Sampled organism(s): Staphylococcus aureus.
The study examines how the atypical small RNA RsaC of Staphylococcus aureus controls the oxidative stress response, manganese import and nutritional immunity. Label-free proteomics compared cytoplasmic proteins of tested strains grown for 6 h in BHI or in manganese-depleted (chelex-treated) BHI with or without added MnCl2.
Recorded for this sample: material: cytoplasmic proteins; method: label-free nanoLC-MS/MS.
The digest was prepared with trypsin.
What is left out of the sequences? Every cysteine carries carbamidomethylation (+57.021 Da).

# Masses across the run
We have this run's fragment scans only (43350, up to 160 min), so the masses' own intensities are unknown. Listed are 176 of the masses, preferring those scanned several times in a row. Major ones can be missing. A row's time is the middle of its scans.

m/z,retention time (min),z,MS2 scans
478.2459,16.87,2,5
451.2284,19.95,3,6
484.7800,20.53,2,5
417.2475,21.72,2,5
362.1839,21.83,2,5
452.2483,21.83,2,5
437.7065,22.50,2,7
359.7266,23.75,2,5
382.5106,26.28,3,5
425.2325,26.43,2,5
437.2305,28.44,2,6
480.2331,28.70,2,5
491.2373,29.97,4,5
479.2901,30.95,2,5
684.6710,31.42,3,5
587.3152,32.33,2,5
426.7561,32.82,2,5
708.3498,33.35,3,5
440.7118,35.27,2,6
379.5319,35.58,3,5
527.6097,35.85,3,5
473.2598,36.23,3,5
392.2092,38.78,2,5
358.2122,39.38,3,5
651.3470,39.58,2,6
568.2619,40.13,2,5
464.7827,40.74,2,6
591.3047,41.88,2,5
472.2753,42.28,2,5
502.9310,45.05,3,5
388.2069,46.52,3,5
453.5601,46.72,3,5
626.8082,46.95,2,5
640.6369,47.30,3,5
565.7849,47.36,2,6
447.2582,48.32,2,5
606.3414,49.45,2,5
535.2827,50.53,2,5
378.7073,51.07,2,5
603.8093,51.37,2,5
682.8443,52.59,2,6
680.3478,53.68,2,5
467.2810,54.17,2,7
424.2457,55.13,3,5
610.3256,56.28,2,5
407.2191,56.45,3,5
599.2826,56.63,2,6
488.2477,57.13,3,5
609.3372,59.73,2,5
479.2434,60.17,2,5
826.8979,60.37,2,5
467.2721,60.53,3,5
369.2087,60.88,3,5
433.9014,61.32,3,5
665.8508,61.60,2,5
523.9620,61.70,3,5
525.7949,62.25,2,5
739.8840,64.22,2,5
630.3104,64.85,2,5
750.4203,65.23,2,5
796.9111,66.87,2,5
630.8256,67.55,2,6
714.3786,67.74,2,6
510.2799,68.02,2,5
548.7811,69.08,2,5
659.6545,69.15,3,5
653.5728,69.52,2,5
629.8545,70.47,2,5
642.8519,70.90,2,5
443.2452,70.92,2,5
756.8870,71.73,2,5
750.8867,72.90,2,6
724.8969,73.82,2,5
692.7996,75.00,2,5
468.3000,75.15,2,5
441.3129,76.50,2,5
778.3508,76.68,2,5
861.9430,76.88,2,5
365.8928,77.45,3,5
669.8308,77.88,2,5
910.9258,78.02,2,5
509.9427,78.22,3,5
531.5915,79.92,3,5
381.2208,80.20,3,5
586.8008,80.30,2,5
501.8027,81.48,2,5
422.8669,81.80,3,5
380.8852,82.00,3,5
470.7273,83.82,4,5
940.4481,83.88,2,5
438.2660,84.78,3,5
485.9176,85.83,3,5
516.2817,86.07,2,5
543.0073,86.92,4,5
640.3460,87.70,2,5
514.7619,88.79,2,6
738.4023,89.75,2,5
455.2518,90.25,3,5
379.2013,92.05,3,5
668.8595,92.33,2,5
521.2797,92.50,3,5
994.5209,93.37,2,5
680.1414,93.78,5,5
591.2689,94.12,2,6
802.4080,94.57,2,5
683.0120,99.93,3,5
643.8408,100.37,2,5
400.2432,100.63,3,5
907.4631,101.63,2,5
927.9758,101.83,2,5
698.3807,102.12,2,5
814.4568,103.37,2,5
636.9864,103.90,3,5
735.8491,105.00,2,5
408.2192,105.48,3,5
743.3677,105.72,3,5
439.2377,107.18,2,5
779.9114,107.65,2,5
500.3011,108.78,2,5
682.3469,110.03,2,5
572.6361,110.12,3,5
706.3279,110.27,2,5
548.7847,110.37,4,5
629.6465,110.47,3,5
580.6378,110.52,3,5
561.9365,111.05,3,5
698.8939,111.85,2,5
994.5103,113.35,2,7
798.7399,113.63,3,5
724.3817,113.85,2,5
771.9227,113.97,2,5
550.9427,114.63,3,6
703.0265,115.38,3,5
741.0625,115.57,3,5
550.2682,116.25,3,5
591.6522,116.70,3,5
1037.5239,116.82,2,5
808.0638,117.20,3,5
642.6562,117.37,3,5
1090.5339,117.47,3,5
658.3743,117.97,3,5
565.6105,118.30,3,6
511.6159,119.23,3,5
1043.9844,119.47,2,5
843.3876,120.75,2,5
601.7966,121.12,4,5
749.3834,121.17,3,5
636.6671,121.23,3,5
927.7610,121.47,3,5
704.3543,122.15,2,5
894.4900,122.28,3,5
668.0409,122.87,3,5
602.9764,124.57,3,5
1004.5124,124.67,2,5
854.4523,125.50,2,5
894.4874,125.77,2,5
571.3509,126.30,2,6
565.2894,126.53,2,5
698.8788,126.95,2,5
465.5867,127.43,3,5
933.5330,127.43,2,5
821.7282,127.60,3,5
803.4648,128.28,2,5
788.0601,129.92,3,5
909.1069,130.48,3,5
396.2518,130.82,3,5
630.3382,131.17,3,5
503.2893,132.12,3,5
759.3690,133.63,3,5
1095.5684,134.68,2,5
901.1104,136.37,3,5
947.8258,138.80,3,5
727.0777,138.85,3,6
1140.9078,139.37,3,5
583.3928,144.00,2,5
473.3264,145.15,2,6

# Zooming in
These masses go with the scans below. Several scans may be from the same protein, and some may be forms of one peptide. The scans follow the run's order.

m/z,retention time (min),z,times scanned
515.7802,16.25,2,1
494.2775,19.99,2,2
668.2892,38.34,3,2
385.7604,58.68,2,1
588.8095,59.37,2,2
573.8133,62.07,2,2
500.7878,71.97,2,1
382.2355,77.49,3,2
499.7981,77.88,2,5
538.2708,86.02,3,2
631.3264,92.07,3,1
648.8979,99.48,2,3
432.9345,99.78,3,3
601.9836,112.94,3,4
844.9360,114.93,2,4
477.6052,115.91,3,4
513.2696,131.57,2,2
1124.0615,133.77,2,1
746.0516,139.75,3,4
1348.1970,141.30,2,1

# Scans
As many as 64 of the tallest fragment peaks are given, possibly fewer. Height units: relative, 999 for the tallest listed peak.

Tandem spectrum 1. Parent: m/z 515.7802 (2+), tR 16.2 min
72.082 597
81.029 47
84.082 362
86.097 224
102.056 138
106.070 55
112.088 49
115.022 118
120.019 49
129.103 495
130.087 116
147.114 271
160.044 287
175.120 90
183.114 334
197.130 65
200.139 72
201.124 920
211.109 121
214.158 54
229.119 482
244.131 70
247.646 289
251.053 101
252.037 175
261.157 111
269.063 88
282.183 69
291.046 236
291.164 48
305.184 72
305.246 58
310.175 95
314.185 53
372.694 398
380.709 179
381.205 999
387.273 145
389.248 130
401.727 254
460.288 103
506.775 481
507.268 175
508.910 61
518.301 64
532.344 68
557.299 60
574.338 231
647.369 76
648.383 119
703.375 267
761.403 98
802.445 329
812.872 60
Peak annotations: {"147.114": "y1", "261.157": "y2", "389.248": "y3", "460.288": "y4", "574.338": "y5", "703.375": "y6", "802.445": "y7", "401.727": "y7++", "229.119": "b2", "129.103": "y1-H2O", "130.087": "y1-NH3", "244.131": "y2-NH3", "557.299": "y5-NH3", "211.109": "b2-H2O", "310.175": "b3-H2O", "102.056": "a1", "201.124": "a2", "506.775": "precursor-H2O++", "507.268": "precursor-NH3++", "200.139": "internal AK", "314.185": "internal NAK", "72.082": "imm. V", "84.082": "imm. K-NH3"}
ID: EVVENAKNK
Probability: 99%

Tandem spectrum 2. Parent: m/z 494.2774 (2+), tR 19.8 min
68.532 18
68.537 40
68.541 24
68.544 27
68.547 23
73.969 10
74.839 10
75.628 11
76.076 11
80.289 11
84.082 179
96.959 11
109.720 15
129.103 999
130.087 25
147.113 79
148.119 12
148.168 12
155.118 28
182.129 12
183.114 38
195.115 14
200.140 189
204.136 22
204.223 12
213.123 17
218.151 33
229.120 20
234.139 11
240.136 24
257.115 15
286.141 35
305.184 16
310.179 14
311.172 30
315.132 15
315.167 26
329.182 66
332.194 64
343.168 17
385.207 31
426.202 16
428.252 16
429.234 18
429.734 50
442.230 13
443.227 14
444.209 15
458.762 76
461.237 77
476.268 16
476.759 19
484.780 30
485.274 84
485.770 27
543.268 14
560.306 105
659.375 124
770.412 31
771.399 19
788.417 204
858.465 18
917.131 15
Peak annotations: {"147.113": "y1", "218.151": "y2", "332.194": "y3", "461.237": "y4", "560.306": "y5", "659.375": "y6", "788.417": "y7", "458.762": "y8++", "200.140": "b2", "329.182": "b3", "428.252": "b4", "770.412": "b7", "129.103": "y1-H2O", "130.087": "y1-NH3", "315.167": "y3-NH3", "443.227": "y4-H2O", "444.209": "y4-NH3", "182.129": "b2-H2O", "183.114": "b2-NH3", "311.172": "b3-H2O", "485.274": "precursor-H2O++", "485.770": "precursor-NH3++", "229.120": "internal EV", "315.132": "internal ENA", "442.230": "internal VVEN", "84.082": "imm. K-NH3"}
ID: AKEVVENAK
Probability: 99%

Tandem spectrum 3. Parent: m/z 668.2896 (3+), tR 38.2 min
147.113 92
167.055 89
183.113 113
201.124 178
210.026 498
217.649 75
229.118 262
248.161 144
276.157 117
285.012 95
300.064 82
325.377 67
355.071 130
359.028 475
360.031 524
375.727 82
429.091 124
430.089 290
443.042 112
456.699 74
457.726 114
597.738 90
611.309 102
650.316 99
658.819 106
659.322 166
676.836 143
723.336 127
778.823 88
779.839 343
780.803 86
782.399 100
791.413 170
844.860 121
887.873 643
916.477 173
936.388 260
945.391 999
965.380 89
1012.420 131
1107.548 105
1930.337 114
Peak annotations: {"147.113": "y1", "276.157": "y2", "723.336": "y6", "1012.420": "y9", "779.839": "y14++", "887.873": "y16++", "945.391": "y17++", "229.118": "b2", "936.388": "y17-H2O++", "201.124": "a2"}
ID: IDSESSRTDSDSSMQTEK
Probability: 90%

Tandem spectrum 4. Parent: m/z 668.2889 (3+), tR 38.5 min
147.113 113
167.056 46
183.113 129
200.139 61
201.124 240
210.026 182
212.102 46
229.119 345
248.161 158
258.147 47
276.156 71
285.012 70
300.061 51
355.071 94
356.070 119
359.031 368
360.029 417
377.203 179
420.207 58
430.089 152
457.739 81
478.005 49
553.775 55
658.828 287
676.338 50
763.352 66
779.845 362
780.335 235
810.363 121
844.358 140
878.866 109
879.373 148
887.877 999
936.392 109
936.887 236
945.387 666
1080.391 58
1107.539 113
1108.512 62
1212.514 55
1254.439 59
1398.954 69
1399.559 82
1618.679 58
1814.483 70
The same precursor as scan 3 and at about the same time. Shared peaks include scan 3's b2, y1, y2, y14++, y16++ and y17++.
Peak annotations: {"147.113": "y1", "276.156": "y2", "377.203": "y3", "810.363": "y7", "779.845": "y14++", "844.358": "y15++", "887.877": "y16++", "945.387": "y17++", "229.119": "b2", "258.147": "y2-H2O", "878.866": "y16-H2O++", "936.392": "y17-H2O++", "201.124": "a2", "879.373": "y16-H2O++ isotope", "936.887": "y17-H2O++ isotope"}
ID: IDSESSRTDSDSSMQTEK
Probability: 90%

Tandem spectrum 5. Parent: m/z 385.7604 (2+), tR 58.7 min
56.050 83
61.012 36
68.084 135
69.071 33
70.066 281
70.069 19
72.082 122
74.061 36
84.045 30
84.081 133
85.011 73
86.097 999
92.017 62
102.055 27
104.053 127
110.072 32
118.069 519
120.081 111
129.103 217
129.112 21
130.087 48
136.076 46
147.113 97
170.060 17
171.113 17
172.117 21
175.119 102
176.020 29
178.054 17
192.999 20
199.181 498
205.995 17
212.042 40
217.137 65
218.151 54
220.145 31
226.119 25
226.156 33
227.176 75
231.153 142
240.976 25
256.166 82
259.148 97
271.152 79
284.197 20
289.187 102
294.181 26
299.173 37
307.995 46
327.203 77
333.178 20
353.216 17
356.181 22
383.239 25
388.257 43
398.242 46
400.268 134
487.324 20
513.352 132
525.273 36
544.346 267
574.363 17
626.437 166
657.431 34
Peak annotations: {"147.113": "y1", "218.151": "y2", "289.187": "y3", "388.257": "y4", "487.324": "y5", "544.346": "y6", "657.431": "y7", "227.176": "b2", "284.197": "b3", "129.103": "y1-H2O", "130.087": "y1-NH3", "199.181": "a2", "256.166": "internal GVV", "327.203": "internal GVVA", "72.082": "imm. V", "84.081": "imm. K-NH3", "86.097": "imm. L/I"}
ID: LIGVVAAK
Probability: 99%

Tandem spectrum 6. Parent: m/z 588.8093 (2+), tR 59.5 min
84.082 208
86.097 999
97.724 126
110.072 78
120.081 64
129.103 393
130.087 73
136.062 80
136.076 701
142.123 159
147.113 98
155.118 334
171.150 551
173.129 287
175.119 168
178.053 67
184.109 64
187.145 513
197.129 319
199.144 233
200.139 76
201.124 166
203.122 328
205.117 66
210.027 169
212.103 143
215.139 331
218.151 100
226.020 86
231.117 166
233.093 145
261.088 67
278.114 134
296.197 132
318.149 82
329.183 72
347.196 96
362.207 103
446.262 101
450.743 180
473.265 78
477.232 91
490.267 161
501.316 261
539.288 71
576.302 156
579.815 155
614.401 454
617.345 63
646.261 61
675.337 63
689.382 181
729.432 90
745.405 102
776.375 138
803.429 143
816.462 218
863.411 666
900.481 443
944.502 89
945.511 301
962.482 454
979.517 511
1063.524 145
Peak annotations: {"147.113": "y1", "218.151": "y2", "347.196": "y3", "446.262": "y4", "675.337": "y6", "776.375": "y7", "863.411": "y8", "962.482": "y9", "1063.524": "y10", "215.139": "b2", "129.103": "y1-H2O", "130.087": "y1-NH3", "200.139": "y2-H2O", "201.124": "y2-NH3", "329.183": "y3-H2O", "197.129": "b2-H2O", "296.197": "b3-H2O", "187.145": "a2", "84.082": "imm. K-NH3", "86.097": "imm. L/I"}
ID: ITVSTNDVEAK
Probability: 99%
Another precursor seems to contribute: YNPNIVDGTGK [z=2] - b2 278.114, y4 362.207, y5 477.232, y6 576.302, y7 689.382, y8 803.429, y9 900.481

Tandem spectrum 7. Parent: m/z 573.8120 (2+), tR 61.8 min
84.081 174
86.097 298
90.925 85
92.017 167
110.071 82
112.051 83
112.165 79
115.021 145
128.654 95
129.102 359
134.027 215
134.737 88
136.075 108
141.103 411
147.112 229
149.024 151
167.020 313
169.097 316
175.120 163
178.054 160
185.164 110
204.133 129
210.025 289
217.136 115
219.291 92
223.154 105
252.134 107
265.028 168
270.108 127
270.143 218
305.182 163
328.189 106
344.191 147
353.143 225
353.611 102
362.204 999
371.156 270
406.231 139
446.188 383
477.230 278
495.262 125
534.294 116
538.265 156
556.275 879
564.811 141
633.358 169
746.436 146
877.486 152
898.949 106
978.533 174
Peak annotations: -
ID: no reliable match

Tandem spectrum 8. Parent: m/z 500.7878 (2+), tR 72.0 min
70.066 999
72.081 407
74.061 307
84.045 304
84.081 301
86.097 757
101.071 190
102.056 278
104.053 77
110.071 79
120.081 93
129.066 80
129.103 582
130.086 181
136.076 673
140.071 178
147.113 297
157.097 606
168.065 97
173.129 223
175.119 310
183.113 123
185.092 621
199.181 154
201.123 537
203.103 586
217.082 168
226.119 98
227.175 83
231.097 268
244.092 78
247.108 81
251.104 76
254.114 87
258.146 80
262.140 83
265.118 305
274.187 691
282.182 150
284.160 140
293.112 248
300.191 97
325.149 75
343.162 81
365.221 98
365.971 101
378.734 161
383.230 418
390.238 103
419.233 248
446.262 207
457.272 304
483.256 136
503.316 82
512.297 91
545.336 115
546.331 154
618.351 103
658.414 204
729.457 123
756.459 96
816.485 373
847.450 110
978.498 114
Peak annotations: {"147.113": "y1", "446.262": "y4", "545.336": "y5", "658.414": "y6", "729.457": "y7", "816.485": "y8", "457.272": "y9++", "185.092": "b2", "343.162": "b4", "129.103": "y1-H2O", "130.086": "y1-NH3", "258.146": "y2-H2O", "254.114": "b3-H2O", "325.149": "b4-H2O", "157.097": "a2", "70.066": "imm. P", "72.081": "imm. V", "84.045": "imm. E-H2O", "84.081": "imm. K-NH3", "86.097": "imm. L/I", "102.056": "imm. E"}
ID: SPSAIVGLEK
Probability: 99%

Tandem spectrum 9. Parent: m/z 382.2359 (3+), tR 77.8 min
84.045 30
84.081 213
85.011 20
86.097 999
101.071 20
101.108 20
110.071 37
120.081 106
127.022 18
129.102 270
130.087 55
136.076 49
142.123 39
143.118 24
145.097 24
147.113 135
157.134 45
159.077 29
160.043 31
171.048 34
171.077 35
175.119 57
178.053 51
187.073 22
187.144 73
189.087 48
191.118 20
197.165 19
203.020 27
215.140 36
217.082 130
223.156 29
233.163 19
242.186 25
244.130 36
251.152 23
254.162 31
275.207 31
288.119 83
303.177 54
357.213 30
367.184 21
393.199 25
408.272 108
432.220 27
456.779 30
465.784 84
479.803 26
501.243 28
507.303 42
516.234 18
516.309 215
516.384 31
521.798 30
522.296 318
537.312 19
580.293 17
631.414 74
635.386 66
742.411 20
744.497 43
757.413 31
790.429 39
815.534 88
Peak annotations: {"147.113": "y1", "275.207": "y2", "516.384": "y4", "631.414": "y5", "744.497": "y6", "815.534": "y7", "408.272": "y7++", "465.784": "y8++", "516.309": "y9++", "215.140": "b2", "757.413": "b7", "129.102": "y1-H2O", "130.087": "y1-NH3", "456.779": "y8-H2O++", "507.303": "y9-H2O++", "187.144": "a2", "159.077": "internal DA-CO", "187.073": "internal DA", "189.087": "internal TD-CO", "217.082": "internal TD", "242.186": "internal KL", "244.130": "internal DK", "288.119": "internal TDA", "357.213": "internal IDK", "84.081": "imm. K-NH3", "86.097": "imm. L/I", "101.108": "imm. K"}
ID: ITDAIDKLKK
Probability: 99%

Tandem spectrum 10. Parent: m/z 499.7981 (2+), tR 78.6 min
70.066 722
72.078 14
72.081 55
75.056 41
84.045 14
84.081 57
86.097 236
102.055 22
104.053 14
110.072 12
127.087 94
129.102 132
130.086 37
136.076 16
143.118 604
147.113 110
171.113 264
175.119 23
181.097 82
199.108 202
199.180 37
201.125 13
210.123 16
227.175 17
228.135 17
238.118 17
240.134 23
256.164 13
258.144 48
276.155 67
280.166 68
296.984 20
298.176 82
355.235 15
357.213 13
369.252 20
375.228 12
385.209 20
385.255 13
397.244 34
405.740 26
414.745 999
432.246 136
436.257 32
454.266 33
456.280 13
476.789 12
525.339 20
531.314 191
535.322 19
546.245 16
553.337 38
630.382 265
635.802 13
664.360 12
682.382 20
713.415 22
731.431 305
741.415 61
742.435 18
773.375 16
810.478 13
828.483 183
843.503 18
Peak annotations: {"147.113": "y1", "276.155": "y2", "375.228": "y3", "432.246": "y4", "531.314": "y5", "630.382": "y6", "731.431": "y7", "828.483": "y8", "414.745": "y8++", "171.113": "b2", "129.102": "y1-H2O", "130.086": "y1-NH3", "258.144": "y2-H2O", "357.213": "y3-H2O", "713.415": "y7-H2O", "810.478": "y8-H2O", "405.740": "y8-H2O++", "143.118": "a2", "181.097": "internal PT-H2O", "199.108": "internal PT", "201.125": "internal TV", "256.164": "internal VVG", "280.166": "internal PTV-H2O", "298.176": "internal PTV", "355.235": "internal VVGV", "385.209": "internal VGVE", "397.244": "internal PTVV", "454.266": "internal PTVVG", "553.337": "internal PTVVGV", "70.066": "imm. P", "72.081": "imm. V", "84.045": "imm. E-H2O", "84.081": "imm. K-NH3", "86.097": "imm. L/I", "102.055": "imm. E"}
ID: GIPTVVGVEK
Probability: 99%

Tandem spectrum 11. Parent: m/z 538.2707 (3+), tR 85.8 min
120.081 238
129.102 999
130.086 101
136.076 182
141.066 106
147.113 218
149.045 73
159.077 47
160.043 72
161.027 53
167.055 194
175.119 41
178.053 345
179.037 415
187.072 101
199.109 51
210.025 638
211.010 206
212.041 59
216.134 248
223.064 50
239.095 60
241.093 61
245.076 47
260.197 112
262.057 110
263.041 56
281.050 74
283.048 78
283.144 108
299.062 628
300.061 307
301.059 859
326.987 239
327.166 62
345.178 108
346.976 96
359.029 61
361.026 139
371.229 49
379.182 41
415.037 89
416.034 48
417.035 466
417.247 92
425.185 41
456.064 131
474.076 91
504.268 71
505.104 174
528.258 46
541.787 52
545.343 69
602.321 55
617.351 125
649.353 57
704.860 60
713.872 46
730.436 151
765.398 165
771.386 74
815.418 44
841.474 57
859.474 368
Peak annotations: {"147.113": "y1", "417.247": "y4", "545.343": "y5", "541.787": "y9++", "649.353": "y11++", "713.872": "y12++", "771.386": "y13++", "187.072": "b2", "129.102": "y1-H2O", "130.086": "y1-NH3", "704.860": "y12-H2O++", "159.077": "a2", "120.081": "imm. F"}
ID: ADESKFDQFKGNVK
Probability: 90%

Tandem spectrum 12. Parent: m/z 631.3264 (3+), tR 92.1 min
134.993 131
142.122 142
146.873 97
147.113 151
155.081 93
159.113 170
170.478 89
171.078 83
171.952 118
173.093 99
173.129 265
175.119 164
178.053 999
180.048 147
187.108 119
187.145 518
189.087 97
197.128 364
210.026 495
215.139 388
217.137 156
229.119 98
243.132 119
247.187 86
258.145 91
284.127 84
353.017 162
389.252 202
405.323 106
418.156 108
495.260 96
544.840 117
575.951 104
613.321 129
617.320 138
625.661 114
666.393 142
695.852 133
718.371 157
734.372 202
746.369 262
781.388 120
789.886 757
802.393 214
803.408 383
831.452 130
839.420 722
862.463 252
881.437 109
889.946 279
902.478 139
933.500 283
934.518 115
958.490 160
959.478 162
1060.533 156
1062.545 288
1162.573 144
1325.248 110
Compared with scan 6, the neutral mass is about 715.35 Da heavier. Shared peaks include scan 6's b2. Shifted by that mass: that scan's y1 to 862.463 (y7 here), y2 to 933.500 (y8 here), y3 to 1062.545 (y9 here).
Peak annotations: {"175.119": "y1", "389.252": "y3", "734.372": "y6", "862.463": "y7", "933.500": "y8", "1062.545": "y9", "695.852": "y12++", "746.369": "y13++", "789.886": "y14++", "839.420": "y15++", "889.946": "y16++", "215.139": "b2", "959.478": "b9", "881.437": "y16-NH3++", "197.128": "b2-H2O", "187.145": "a2", "159.113": "internal VS-CO", "171.078": "internal ST-H2O", "187.108": "internal VS", "189.087": "internal ST", "229.119": "internal VE", "258.145": "internal KE", "418.156": "internal STND"}
ID: ITVSTNDVEAKETDTLR
Probability: 99%

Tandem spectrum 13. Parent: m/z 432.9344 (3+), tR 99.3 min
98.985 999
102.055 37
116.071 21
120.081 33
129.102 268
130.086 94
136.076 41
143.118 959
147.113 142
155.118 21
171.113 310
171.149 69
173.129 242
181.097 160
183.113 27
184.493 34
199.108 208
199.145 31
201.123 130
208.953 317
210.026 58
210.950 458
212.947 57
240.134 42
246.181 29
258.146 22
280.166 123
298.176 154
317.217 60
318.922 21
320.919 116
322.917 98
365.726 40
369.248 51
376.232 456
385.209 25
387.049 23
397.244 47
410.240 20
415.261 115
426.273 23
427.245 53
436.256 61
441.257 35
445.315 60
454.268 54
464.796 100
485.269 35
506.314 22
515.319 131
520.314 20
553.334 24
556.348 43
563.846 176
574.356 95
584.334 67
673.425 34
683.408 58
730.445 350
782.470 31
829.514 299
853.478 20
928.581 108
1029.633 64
Relative to scan 10, the neutral mass is about 298.20 Da heavier. The peaks in common include scan 10's b2 and y1. Moved by the same mass: scan 10's y2 to 574.356 (y5 here), y3 to 673.425 (y6 here), y4 to 730.445 (y7 here), y5 to 829.514 (y8 here), y6 to 928.581 (y9 here).
Peak annotations: {"147.113": "y1", "246.181": "y2", "317.217": "y3", "445.315": "y4", "574.356": "y5", "673.425": "y6", "730.445": "y7", "365.726": "y7++", "829.514": "y8", "415.261": "y8++", "928.581": "y9", "464.796": "y9++", "1029.633": "y10", "515.319": "y10++", "563.846": "y11++", "376.232": "y11+++", "171.113": "b2", "129.102": "y1-H2O", "130.086": "y1-NH3", "556.348": "y5-H2O", "506.314": "y10-H2O++", "143.118": "a2", "280.166": "internal PTV-H2O", "298.176": "internal PTV", "385.209": "internal VGVE", "397.244": "internal PTVV", "454.268": "internal PTVVG", "553.334": "internal PTVVGV", "102.055": "imm. E"}
ID: GIPTVVGVEKAVK
Probability: 99%

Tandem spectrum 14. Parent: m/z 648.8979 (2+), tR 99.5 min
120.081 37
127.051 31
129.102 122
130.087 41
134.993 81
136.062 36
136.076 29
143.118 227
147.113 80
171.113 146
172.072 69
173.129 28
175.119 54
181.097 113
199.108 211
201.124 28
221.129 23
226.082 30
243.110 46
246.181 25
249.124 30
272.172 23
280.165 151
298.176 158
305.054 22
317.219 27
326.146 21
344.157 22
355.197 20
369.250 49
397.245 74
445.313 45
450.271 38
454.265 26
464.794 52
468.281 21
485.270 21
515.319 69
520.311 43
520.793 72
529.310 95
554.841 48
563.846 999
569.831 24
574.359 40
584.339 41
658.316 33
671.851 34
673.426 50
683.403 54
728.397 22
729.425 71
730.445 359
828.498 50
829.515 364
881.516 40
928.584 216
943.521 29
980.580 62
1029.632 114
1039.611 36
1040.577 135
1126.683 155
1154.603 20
Same neutral mass as scan 13, in a different charge state and at about the same time. The peaks in common include scan 13's y6, y7, y8, y9, y9++, y10, y10++ and y11++.
Peak annotations: {"147.113": "y1", "246.181": "y2", "317.219": "y3", "445.313": "y4", "574.359": "y5", "673.426": "y6", "730.445": "y7", "829.515": "y8", "928.584": "y9", "464.794": "y9++", "1029.632": "y10", "515.319": "y10++", "1126.683": "y11", "563.846": "y11++", "171.113": "b2", "468.281": "b5", "980.580": "b10", "129.102": "y1-H2O", "130.087": "y1-NH3", "554.841": "y11-H2O++", "450.271": "b5-H2O", "143.118": "a2", "173.129": "internal TV-CO", "181.097": "internal PT-H2O", "199.108": "internal PT", "201.124": "internal TV", "280.165": "internal PTV-H2O", "298.176": "internal PTV", "397.245": "internal PTVV", "454.265": "internal PTVVG"}
ID: GIPTVVGVEKAVK
Probability: 99%
Another precursor seems to contribute: NGATFISTNPDVSIPKER [z=3] - b2 172.072, y1 175.119, b3 243.110, b4 344.157, y4 529.310, y6 729.425, y7 828.498, y8 943.521, y9 1040.577

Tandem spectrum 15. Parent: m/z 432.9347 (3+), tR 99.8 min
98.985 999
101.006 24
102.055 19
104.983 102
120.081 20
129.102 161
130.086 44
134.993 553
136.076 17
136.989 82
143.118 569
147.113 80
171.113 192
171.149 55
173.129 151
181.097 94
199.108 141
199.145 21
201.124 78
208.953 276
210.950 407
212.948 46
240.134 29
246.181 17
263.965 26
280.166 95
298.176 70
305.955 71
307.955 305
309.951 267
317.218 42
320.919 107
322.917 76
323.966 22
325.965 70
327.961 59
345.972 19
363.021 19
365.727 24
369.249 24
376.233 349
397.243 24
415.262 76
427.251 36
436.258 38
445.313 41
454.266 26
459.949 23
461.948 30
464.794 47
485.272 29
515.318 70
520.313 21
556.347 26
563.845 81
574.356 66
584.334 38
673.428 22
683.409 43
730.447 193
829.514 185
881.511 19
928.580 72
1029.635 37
The same precursor as scan 13 and at about the same time. Recurring here: scan 13's y8, y8++, y9, y9++, y10, y10++, y11++ and y11+++.
Peak annotations: {"147.113": "y1", "246.181": "y2", "317.218": "y3", "445.313": "y4", "574.356": "y5", "673.428": "y6", "730.447": "y7", "365.727": "y7++", "829.514": "y8", "415.262": "y8++", "928.580": "y9", "464.794": "y9++", "1029.635": "y10", "515.318": "y10++", "563.845": "y11++", "376.233": "y11+++", "171.113": "b2", "129.102": "y1-H2O", "130.086": "y1-NH3", "556.347": "y5-H2O", "143.118": "a2", "280.166": "internal PTV-H2O", "298.176": "internal PTV", "397.243": "internal PTVV", "454.266": "internal PTVVG", "102.055": "imm. E"}
ID: GIPTVVGVEKAVK
Probability: 99%

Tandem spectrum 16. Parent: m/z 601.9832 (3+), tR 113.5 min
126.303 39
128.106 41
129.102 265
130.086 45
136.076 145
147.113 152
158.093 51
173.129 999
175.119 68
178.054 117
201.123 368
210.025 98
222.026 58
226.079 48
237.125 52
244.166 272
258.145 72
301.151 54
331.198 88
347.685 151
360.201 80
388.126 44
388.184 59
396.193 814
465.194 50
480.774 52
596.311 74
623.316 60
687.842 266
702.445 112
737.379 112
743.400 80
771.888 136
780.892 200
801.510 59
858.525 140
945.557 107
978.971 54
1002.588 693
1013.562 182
Peak annotations: -
ID: no peptide assigned

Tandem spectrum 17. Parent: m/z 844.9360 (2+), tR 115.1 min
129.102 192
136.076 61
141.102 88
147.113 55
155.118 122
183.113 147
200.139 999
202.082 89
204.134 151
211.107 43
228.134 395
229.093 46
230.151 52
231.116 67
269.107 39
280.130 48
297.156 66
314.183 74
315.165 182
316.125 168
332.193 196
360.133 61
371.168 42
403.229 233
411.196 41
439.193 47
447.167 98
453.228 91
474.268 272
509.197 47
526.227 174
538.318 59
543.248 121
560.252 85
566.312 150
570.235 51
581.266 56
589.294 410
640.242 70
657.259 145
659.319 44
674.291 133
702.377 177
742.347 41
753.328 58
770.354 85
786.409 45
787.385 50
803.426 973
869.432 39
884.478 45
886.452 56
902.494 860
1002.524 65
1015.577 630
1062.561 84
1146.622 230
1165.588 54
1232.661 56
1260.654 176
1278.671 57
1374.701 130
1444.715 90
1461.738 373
Peak annotations: {"147.113": "y1", "204.134": "y2", "332.193": "y3", "403.229": "y4", "474.268": "y5", "589.294": "y6", "702.377": "y7", "803.426": "y8", "902.494": "y9", "1015.577": "y10", "1146.622": "y11", "1260.654": "y12", "1374.701": "y13", "1461.738": "y14", "228.134": "b2", "315.165": "b3", "543.248": "b5", "674.291": "b6", "787.385": "b7", "886.452": "b8", "129.102": "y1-H2O", "314.183": "y3-H2O", "884.478": "y9-H2O", "1444.715": "y14-NH3", "211.107": "b2-NH3", "297.156": "b3-H2O", "411.196": "b4-H2O", "526.227": "b5-NH3", "657.259": "b6-NH3", "770.354": "b7-NH3", "200.139": "a2", "202.082": "internal SN", "229.093": "internal NN", "316.125": "internal SNN", "360.133": "internal NNM", "447.167": "internal SNNM"}
ID: NISNNMLVTIDAAQGK
Probability: 99%

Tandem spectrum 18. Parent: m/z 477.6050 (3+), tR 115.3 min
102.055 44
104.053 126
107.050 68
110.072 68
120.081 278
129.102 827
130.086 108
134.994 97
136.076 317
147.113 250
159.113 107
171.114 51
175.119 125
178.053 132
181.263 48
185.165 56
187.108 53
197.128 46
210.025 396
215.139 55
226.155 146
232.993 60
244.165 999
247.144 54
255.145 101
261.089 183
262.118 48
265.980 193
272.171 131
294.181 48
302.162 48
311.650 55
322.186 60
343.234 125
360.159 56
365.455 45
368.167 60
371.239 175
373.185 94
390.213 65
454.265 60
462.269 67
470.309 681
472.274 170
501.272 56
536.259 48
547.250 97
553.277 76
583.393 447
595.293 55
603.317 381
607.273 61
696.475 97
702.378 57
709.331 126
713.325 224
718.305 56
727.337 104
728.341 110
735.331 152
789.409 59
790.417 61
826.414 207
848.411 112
Peak annotations: {"175.119": "y1", "272.171": "y2", "371.239": "y3", "470.309": "y4", "583.393": "y5", "696.475": "y6", "607.273": "b5", "735.331": "b6", "368.167": "b6++", "848.411": "b7", "255.145": "y2-NH3", "718.305": "b6-NH3", "102.055": "imm. E", "120.081": "imm. F"}
ID: SKFDEQIIVVPR
Probability: 99%

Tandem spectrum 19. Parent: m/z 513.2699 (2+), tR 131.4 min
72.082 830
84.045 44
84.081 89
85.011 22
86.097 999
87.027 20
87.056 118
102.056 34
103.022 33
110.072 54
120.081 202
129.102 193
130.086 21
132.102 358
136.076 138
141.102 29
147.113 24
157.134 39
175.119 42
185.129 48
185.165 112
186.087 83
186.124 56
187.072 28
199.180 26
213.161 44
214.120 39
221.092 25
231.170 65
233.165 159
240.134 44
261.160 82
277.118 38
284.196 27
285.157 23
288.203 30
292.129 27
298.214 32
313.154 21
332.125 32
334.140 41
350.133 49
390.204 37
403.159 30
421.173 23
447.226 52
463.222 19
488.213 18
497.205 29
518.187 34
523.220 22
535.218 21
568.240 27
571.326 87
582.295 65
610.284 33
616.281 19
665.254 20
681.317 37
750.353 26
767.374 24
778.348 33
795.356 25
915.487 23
Peak annotations: {"132.102": "y1", "231.170": "y2", "261.160": "b2", "390.204": "b3", "447.226": "b4", "610.284": "b5", "681.317": "b6", "795.356": "b7", "213.161": "y2-H2O", "778.348": "b7-NH3", "233.165": "a2", "582.295": "a5", "767.374": "a7", "186.087": "internal AN", "186.124": "internal NV-CO", "187.072": "internal EG", "214.120": "internal NV", "221.092": "internal GY", "277.118": "internal FE", "285.157": "internal ANV", "292.129": "internal GYA", "332.125": "internal EGY-H2O", "334.140": "internal FEG", "350.133": "internal EGY", "421.173": "internal EGYA", "497.205": "internal FEGY", "72.082": "imm. V", "84.045": "imm. E-H2O", "86.097": "imm. L/I", "87.056": "imm. N", "102.056": "imm. E", "120.081": "imm. F", "136.076": "imm. Y"}
ID: IFEGYANVL
Probability: 99%

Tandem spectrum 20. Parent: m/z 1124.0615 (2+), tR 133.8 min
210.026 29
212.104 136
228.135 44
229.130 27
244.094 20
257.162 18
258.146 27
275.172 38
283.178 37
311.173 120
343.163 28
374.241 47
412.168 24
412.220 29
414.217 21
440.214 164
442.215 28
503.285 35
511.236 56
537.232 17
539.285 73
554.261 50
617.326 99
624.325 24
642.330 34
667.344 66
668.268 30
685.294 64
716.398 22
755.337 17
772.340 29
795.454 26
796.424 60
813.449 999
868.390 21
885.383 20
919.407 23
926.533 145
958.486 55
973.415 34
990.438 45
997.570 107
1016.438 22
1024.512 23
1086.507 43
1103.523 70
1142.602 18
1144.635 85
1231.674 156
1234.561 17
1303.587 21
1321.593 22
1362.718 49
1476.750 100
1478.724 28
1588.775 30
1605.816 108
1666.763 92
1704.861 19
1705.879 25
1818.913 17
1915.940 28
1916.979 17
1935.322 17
Peak annotations: {"275.172": "y2", "374.241": "y3", "503.285": "y4", "617.326": "y5", "716.398": "y6", "813.449": "y7", "926.533": "y8", "997.570": "y9", "1144.635": "y10", "1231.674": "y11", "1362.718": "y12", "1476.750": "y13", "1605.816": "y14", "1704.861": "y15", "1818.913": "y16", "958.486": "y17++", "642.330": "b6", "1321.593": "b12", "257.162": "y2-H2O", "258.146": "y2-NH3", "796.424": "y7-NH3", "1588.775": "y14-NH3", "624.325": "b6-H2O", "868.390": "b8-NH3", "1303.587": "b12-H2O", "212.104": "internal PN", "228.135": "internal VQ", "244.094": "internal EN", "311.173": "internal PNV", "343.163": "internal NVE", "440.214": "internal PNVE", "442.215": "internal MPNV", "539.285": "internal PVNEV", "554.261": "internal PNVEN", "667.344": "internal PVNEVQ", "685.294": "internal PNVENM"}
ID: ISMPNVENMSFAIPVNEVQK
Probability: 99%

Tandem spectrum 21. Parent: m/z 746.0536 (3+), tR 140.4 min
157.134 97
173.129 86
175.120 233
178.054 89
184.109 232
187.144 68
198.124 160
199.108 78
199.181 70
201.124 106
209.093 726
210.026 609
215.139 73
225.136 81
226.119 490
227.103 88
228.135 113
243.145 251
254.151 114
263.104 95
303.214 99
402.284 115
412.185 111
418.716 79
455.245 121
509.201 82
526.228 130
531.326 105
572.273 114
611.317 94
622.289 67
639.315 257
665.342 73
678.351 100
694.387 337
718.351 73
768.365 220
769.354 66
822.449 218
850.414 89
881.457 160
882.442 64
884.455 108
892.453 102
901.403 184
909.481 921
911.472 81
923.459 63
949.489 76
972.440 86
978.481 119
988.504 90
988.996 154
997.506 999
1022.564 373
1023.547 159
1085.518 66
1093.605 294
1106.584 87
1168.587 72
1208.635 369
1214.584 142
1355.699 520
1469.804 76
Peak annotations: {"175.120": "y1", "303.214": "y2", "402.284": "y3", "531.326": "y4", "694.387": "y5", "822.449": "y6", "909.481": "y7", "455.245": "y7++", "1022.564": "y8", "1093.605": "y9", "1208.635": "y10", "1355.699": "y11", "678.351": "y11++", "884.455": "y15++", "997.506": "y17++", "665.342": "y17+++", "243.145": "b2", "768.365": "b7", "881.457": "b8", "572.273": "b10++", "1214.584": "b11", "892.453": "y7-NH3", "988.504": "y17-H2O++", "988.996": "y17-NH3++", "225.136": "b2-H2O", "226.119": "b2-NH3", "173.129": "internal LS-CO", "199.108": "internal PE-CO", "201.124": "internal LS", "209.093": "internal PE-H2O", "227.103": "internal PE", "228.135": "internal NI", "263.104": "internal FD", "412.185": "internal PEGQ", "526.228": "internal PEGQN", "639.315": "internal PEGQNI"}
ID: NKPEGQNIFDALSQYEVKR
Probability: 99%

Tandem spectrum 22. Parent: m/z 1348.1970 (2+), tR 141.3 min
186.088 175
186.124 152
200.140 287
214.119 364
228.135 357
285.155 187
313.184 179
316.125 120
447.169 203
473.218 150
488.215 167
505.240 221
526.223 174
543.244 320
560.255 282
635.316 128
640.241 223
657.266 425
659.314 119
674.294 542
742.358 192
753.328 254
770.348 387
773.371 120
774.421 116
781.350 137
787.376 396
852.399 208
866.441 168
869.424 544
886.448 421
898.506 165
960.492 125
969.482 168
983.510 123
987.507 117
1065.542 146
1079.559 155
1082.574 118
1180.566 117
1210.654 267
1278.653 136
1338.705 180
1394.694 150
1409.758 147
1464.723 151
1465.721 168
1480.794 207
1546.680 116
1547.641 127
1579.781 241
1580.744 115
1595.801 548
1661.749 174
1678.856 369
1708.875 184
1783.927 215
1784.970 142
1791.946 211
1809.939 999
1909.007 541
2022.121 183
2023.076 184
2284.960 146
Relative to scan 17, this peptide measures about 1006.52 Da heavier. Shared peaks include that scan's b2, b5, b6, b7 and b8. Moved by the same mass: scan 17's y2 to 1210.654 (y11 here), y3 to 1338.705 (y12 here), y4 to 1409.758 (y13 here), y5 to 1480.794 (y14 here), y6 to 1595.801 (y15 here).
Peak annotations: {"1210.654": "y11", "1338.705": "y12", "1409.758": "y13", "1480.794": "y14", "1595.801": "y15", "1708.875": "y16", "1809.939": "y17", "1909.007": "y18", "2022.121": "y19", "228.135": "b2", "543.244": "b5", "674.294": "b6", "787.376": "b7", "886.448": "b8", "987.507": "b9", "1783.927": "b17", "1791.946": "y17-H2O", "526.223": "b5-NH3", "657.266": "b6-NH3", "770.348": "b7-NH3", "869.424": "b8-NH3", "969.482": "b9-H2O", "1082.574": "b10-H2O", "200.140": "a2", "186.088": "internal QG", "186.124": "internal GK", "214.119": "internal NV", "285.155": "internal ANV", "316.125": "internal SNN", "447.169": "internal SNNM", "473.218": "internal NNML"}
ID: NISNNMLVTIDAAQGKIFEGYANVL
Probability: 99%

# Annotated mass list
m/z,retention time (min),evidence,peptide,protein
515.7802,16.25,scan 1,EVVENAKNK,SAV1625
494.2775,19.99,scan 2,AKEVVENAK,SAV1625
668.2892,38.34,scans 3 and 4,IDSESSRTDSDSSMQTEK,SAV1023
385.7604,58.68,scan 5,LIGVVAAK,SAV1023
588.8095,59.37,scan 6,ITVSTNDVEAK,NUDIX domain-containing protein (A0A641A4X0)
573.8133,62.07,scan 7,unlabelled,-
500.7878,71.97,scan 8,SPSAIVGLEK,pyk
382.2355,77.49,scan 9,ITDAIDKLKK,SAV1625
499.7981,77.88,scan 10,GIPTVVGVEK,pyk
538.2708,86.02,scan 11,ADESKFDQFKGNVK,SAV1625
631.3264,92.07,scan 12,ITVSTNDVEAKETDTLR,NUDIX domain-containing protein (A0A641A4X0)
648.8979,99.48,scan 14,GIPTVVGVEKAVK,pyk
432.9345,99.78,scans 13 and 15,GIPTVVGVEKAVK,pyk
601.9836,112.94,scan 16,unlabelled,-
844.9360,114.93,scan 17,NISNNMLVTIDAAQGK,pyk
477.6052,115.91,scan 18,SKFDEQIIVVPR,NUDIX domain-containing protein (A0A641A4X0)
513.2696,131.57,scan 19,IFEGYANVL,pyk
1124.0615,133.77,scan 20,ISMPNVENMSFAIPVNEVQK,SAV1023
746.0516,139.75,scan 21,NKPEGQNIFDALSQYEVKR,NUDIX domain-containing protein (A0A641A4X0)
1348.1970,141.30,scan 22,NISNNMLVTIDAAQGKIFEGYANVL,pyk

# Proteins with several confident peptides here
- Scans 1, 2, 9 and 11: 4 peptides of UPF0337 protein SAV1625 (SAV1625, Q99TM4). These scans cover residues 2-15 and 40-60 of its 60 residues.
- Scans 3, 4, 5 and 20: 3 peptides of Serine protease HtrA-like (SAV1023, Q99V70). These scans cover residues 177-194 and 630-657 of its 769 residues.
- Scans 6, 12, 18 and 21: 4 peptides of NUDIX domain-containing protein (D7S40_11065, A0A641A4X0). These scans cover residues 2-13, 31-49 and 160-176 of its 202 residues.
- Scans 8, 10, 13, 14, 15, 17, 19 and 22: 6 peptides of Pyruvate kinase (pyk, Q99TG5). These scans cover residues 538-585 of its 585 residues.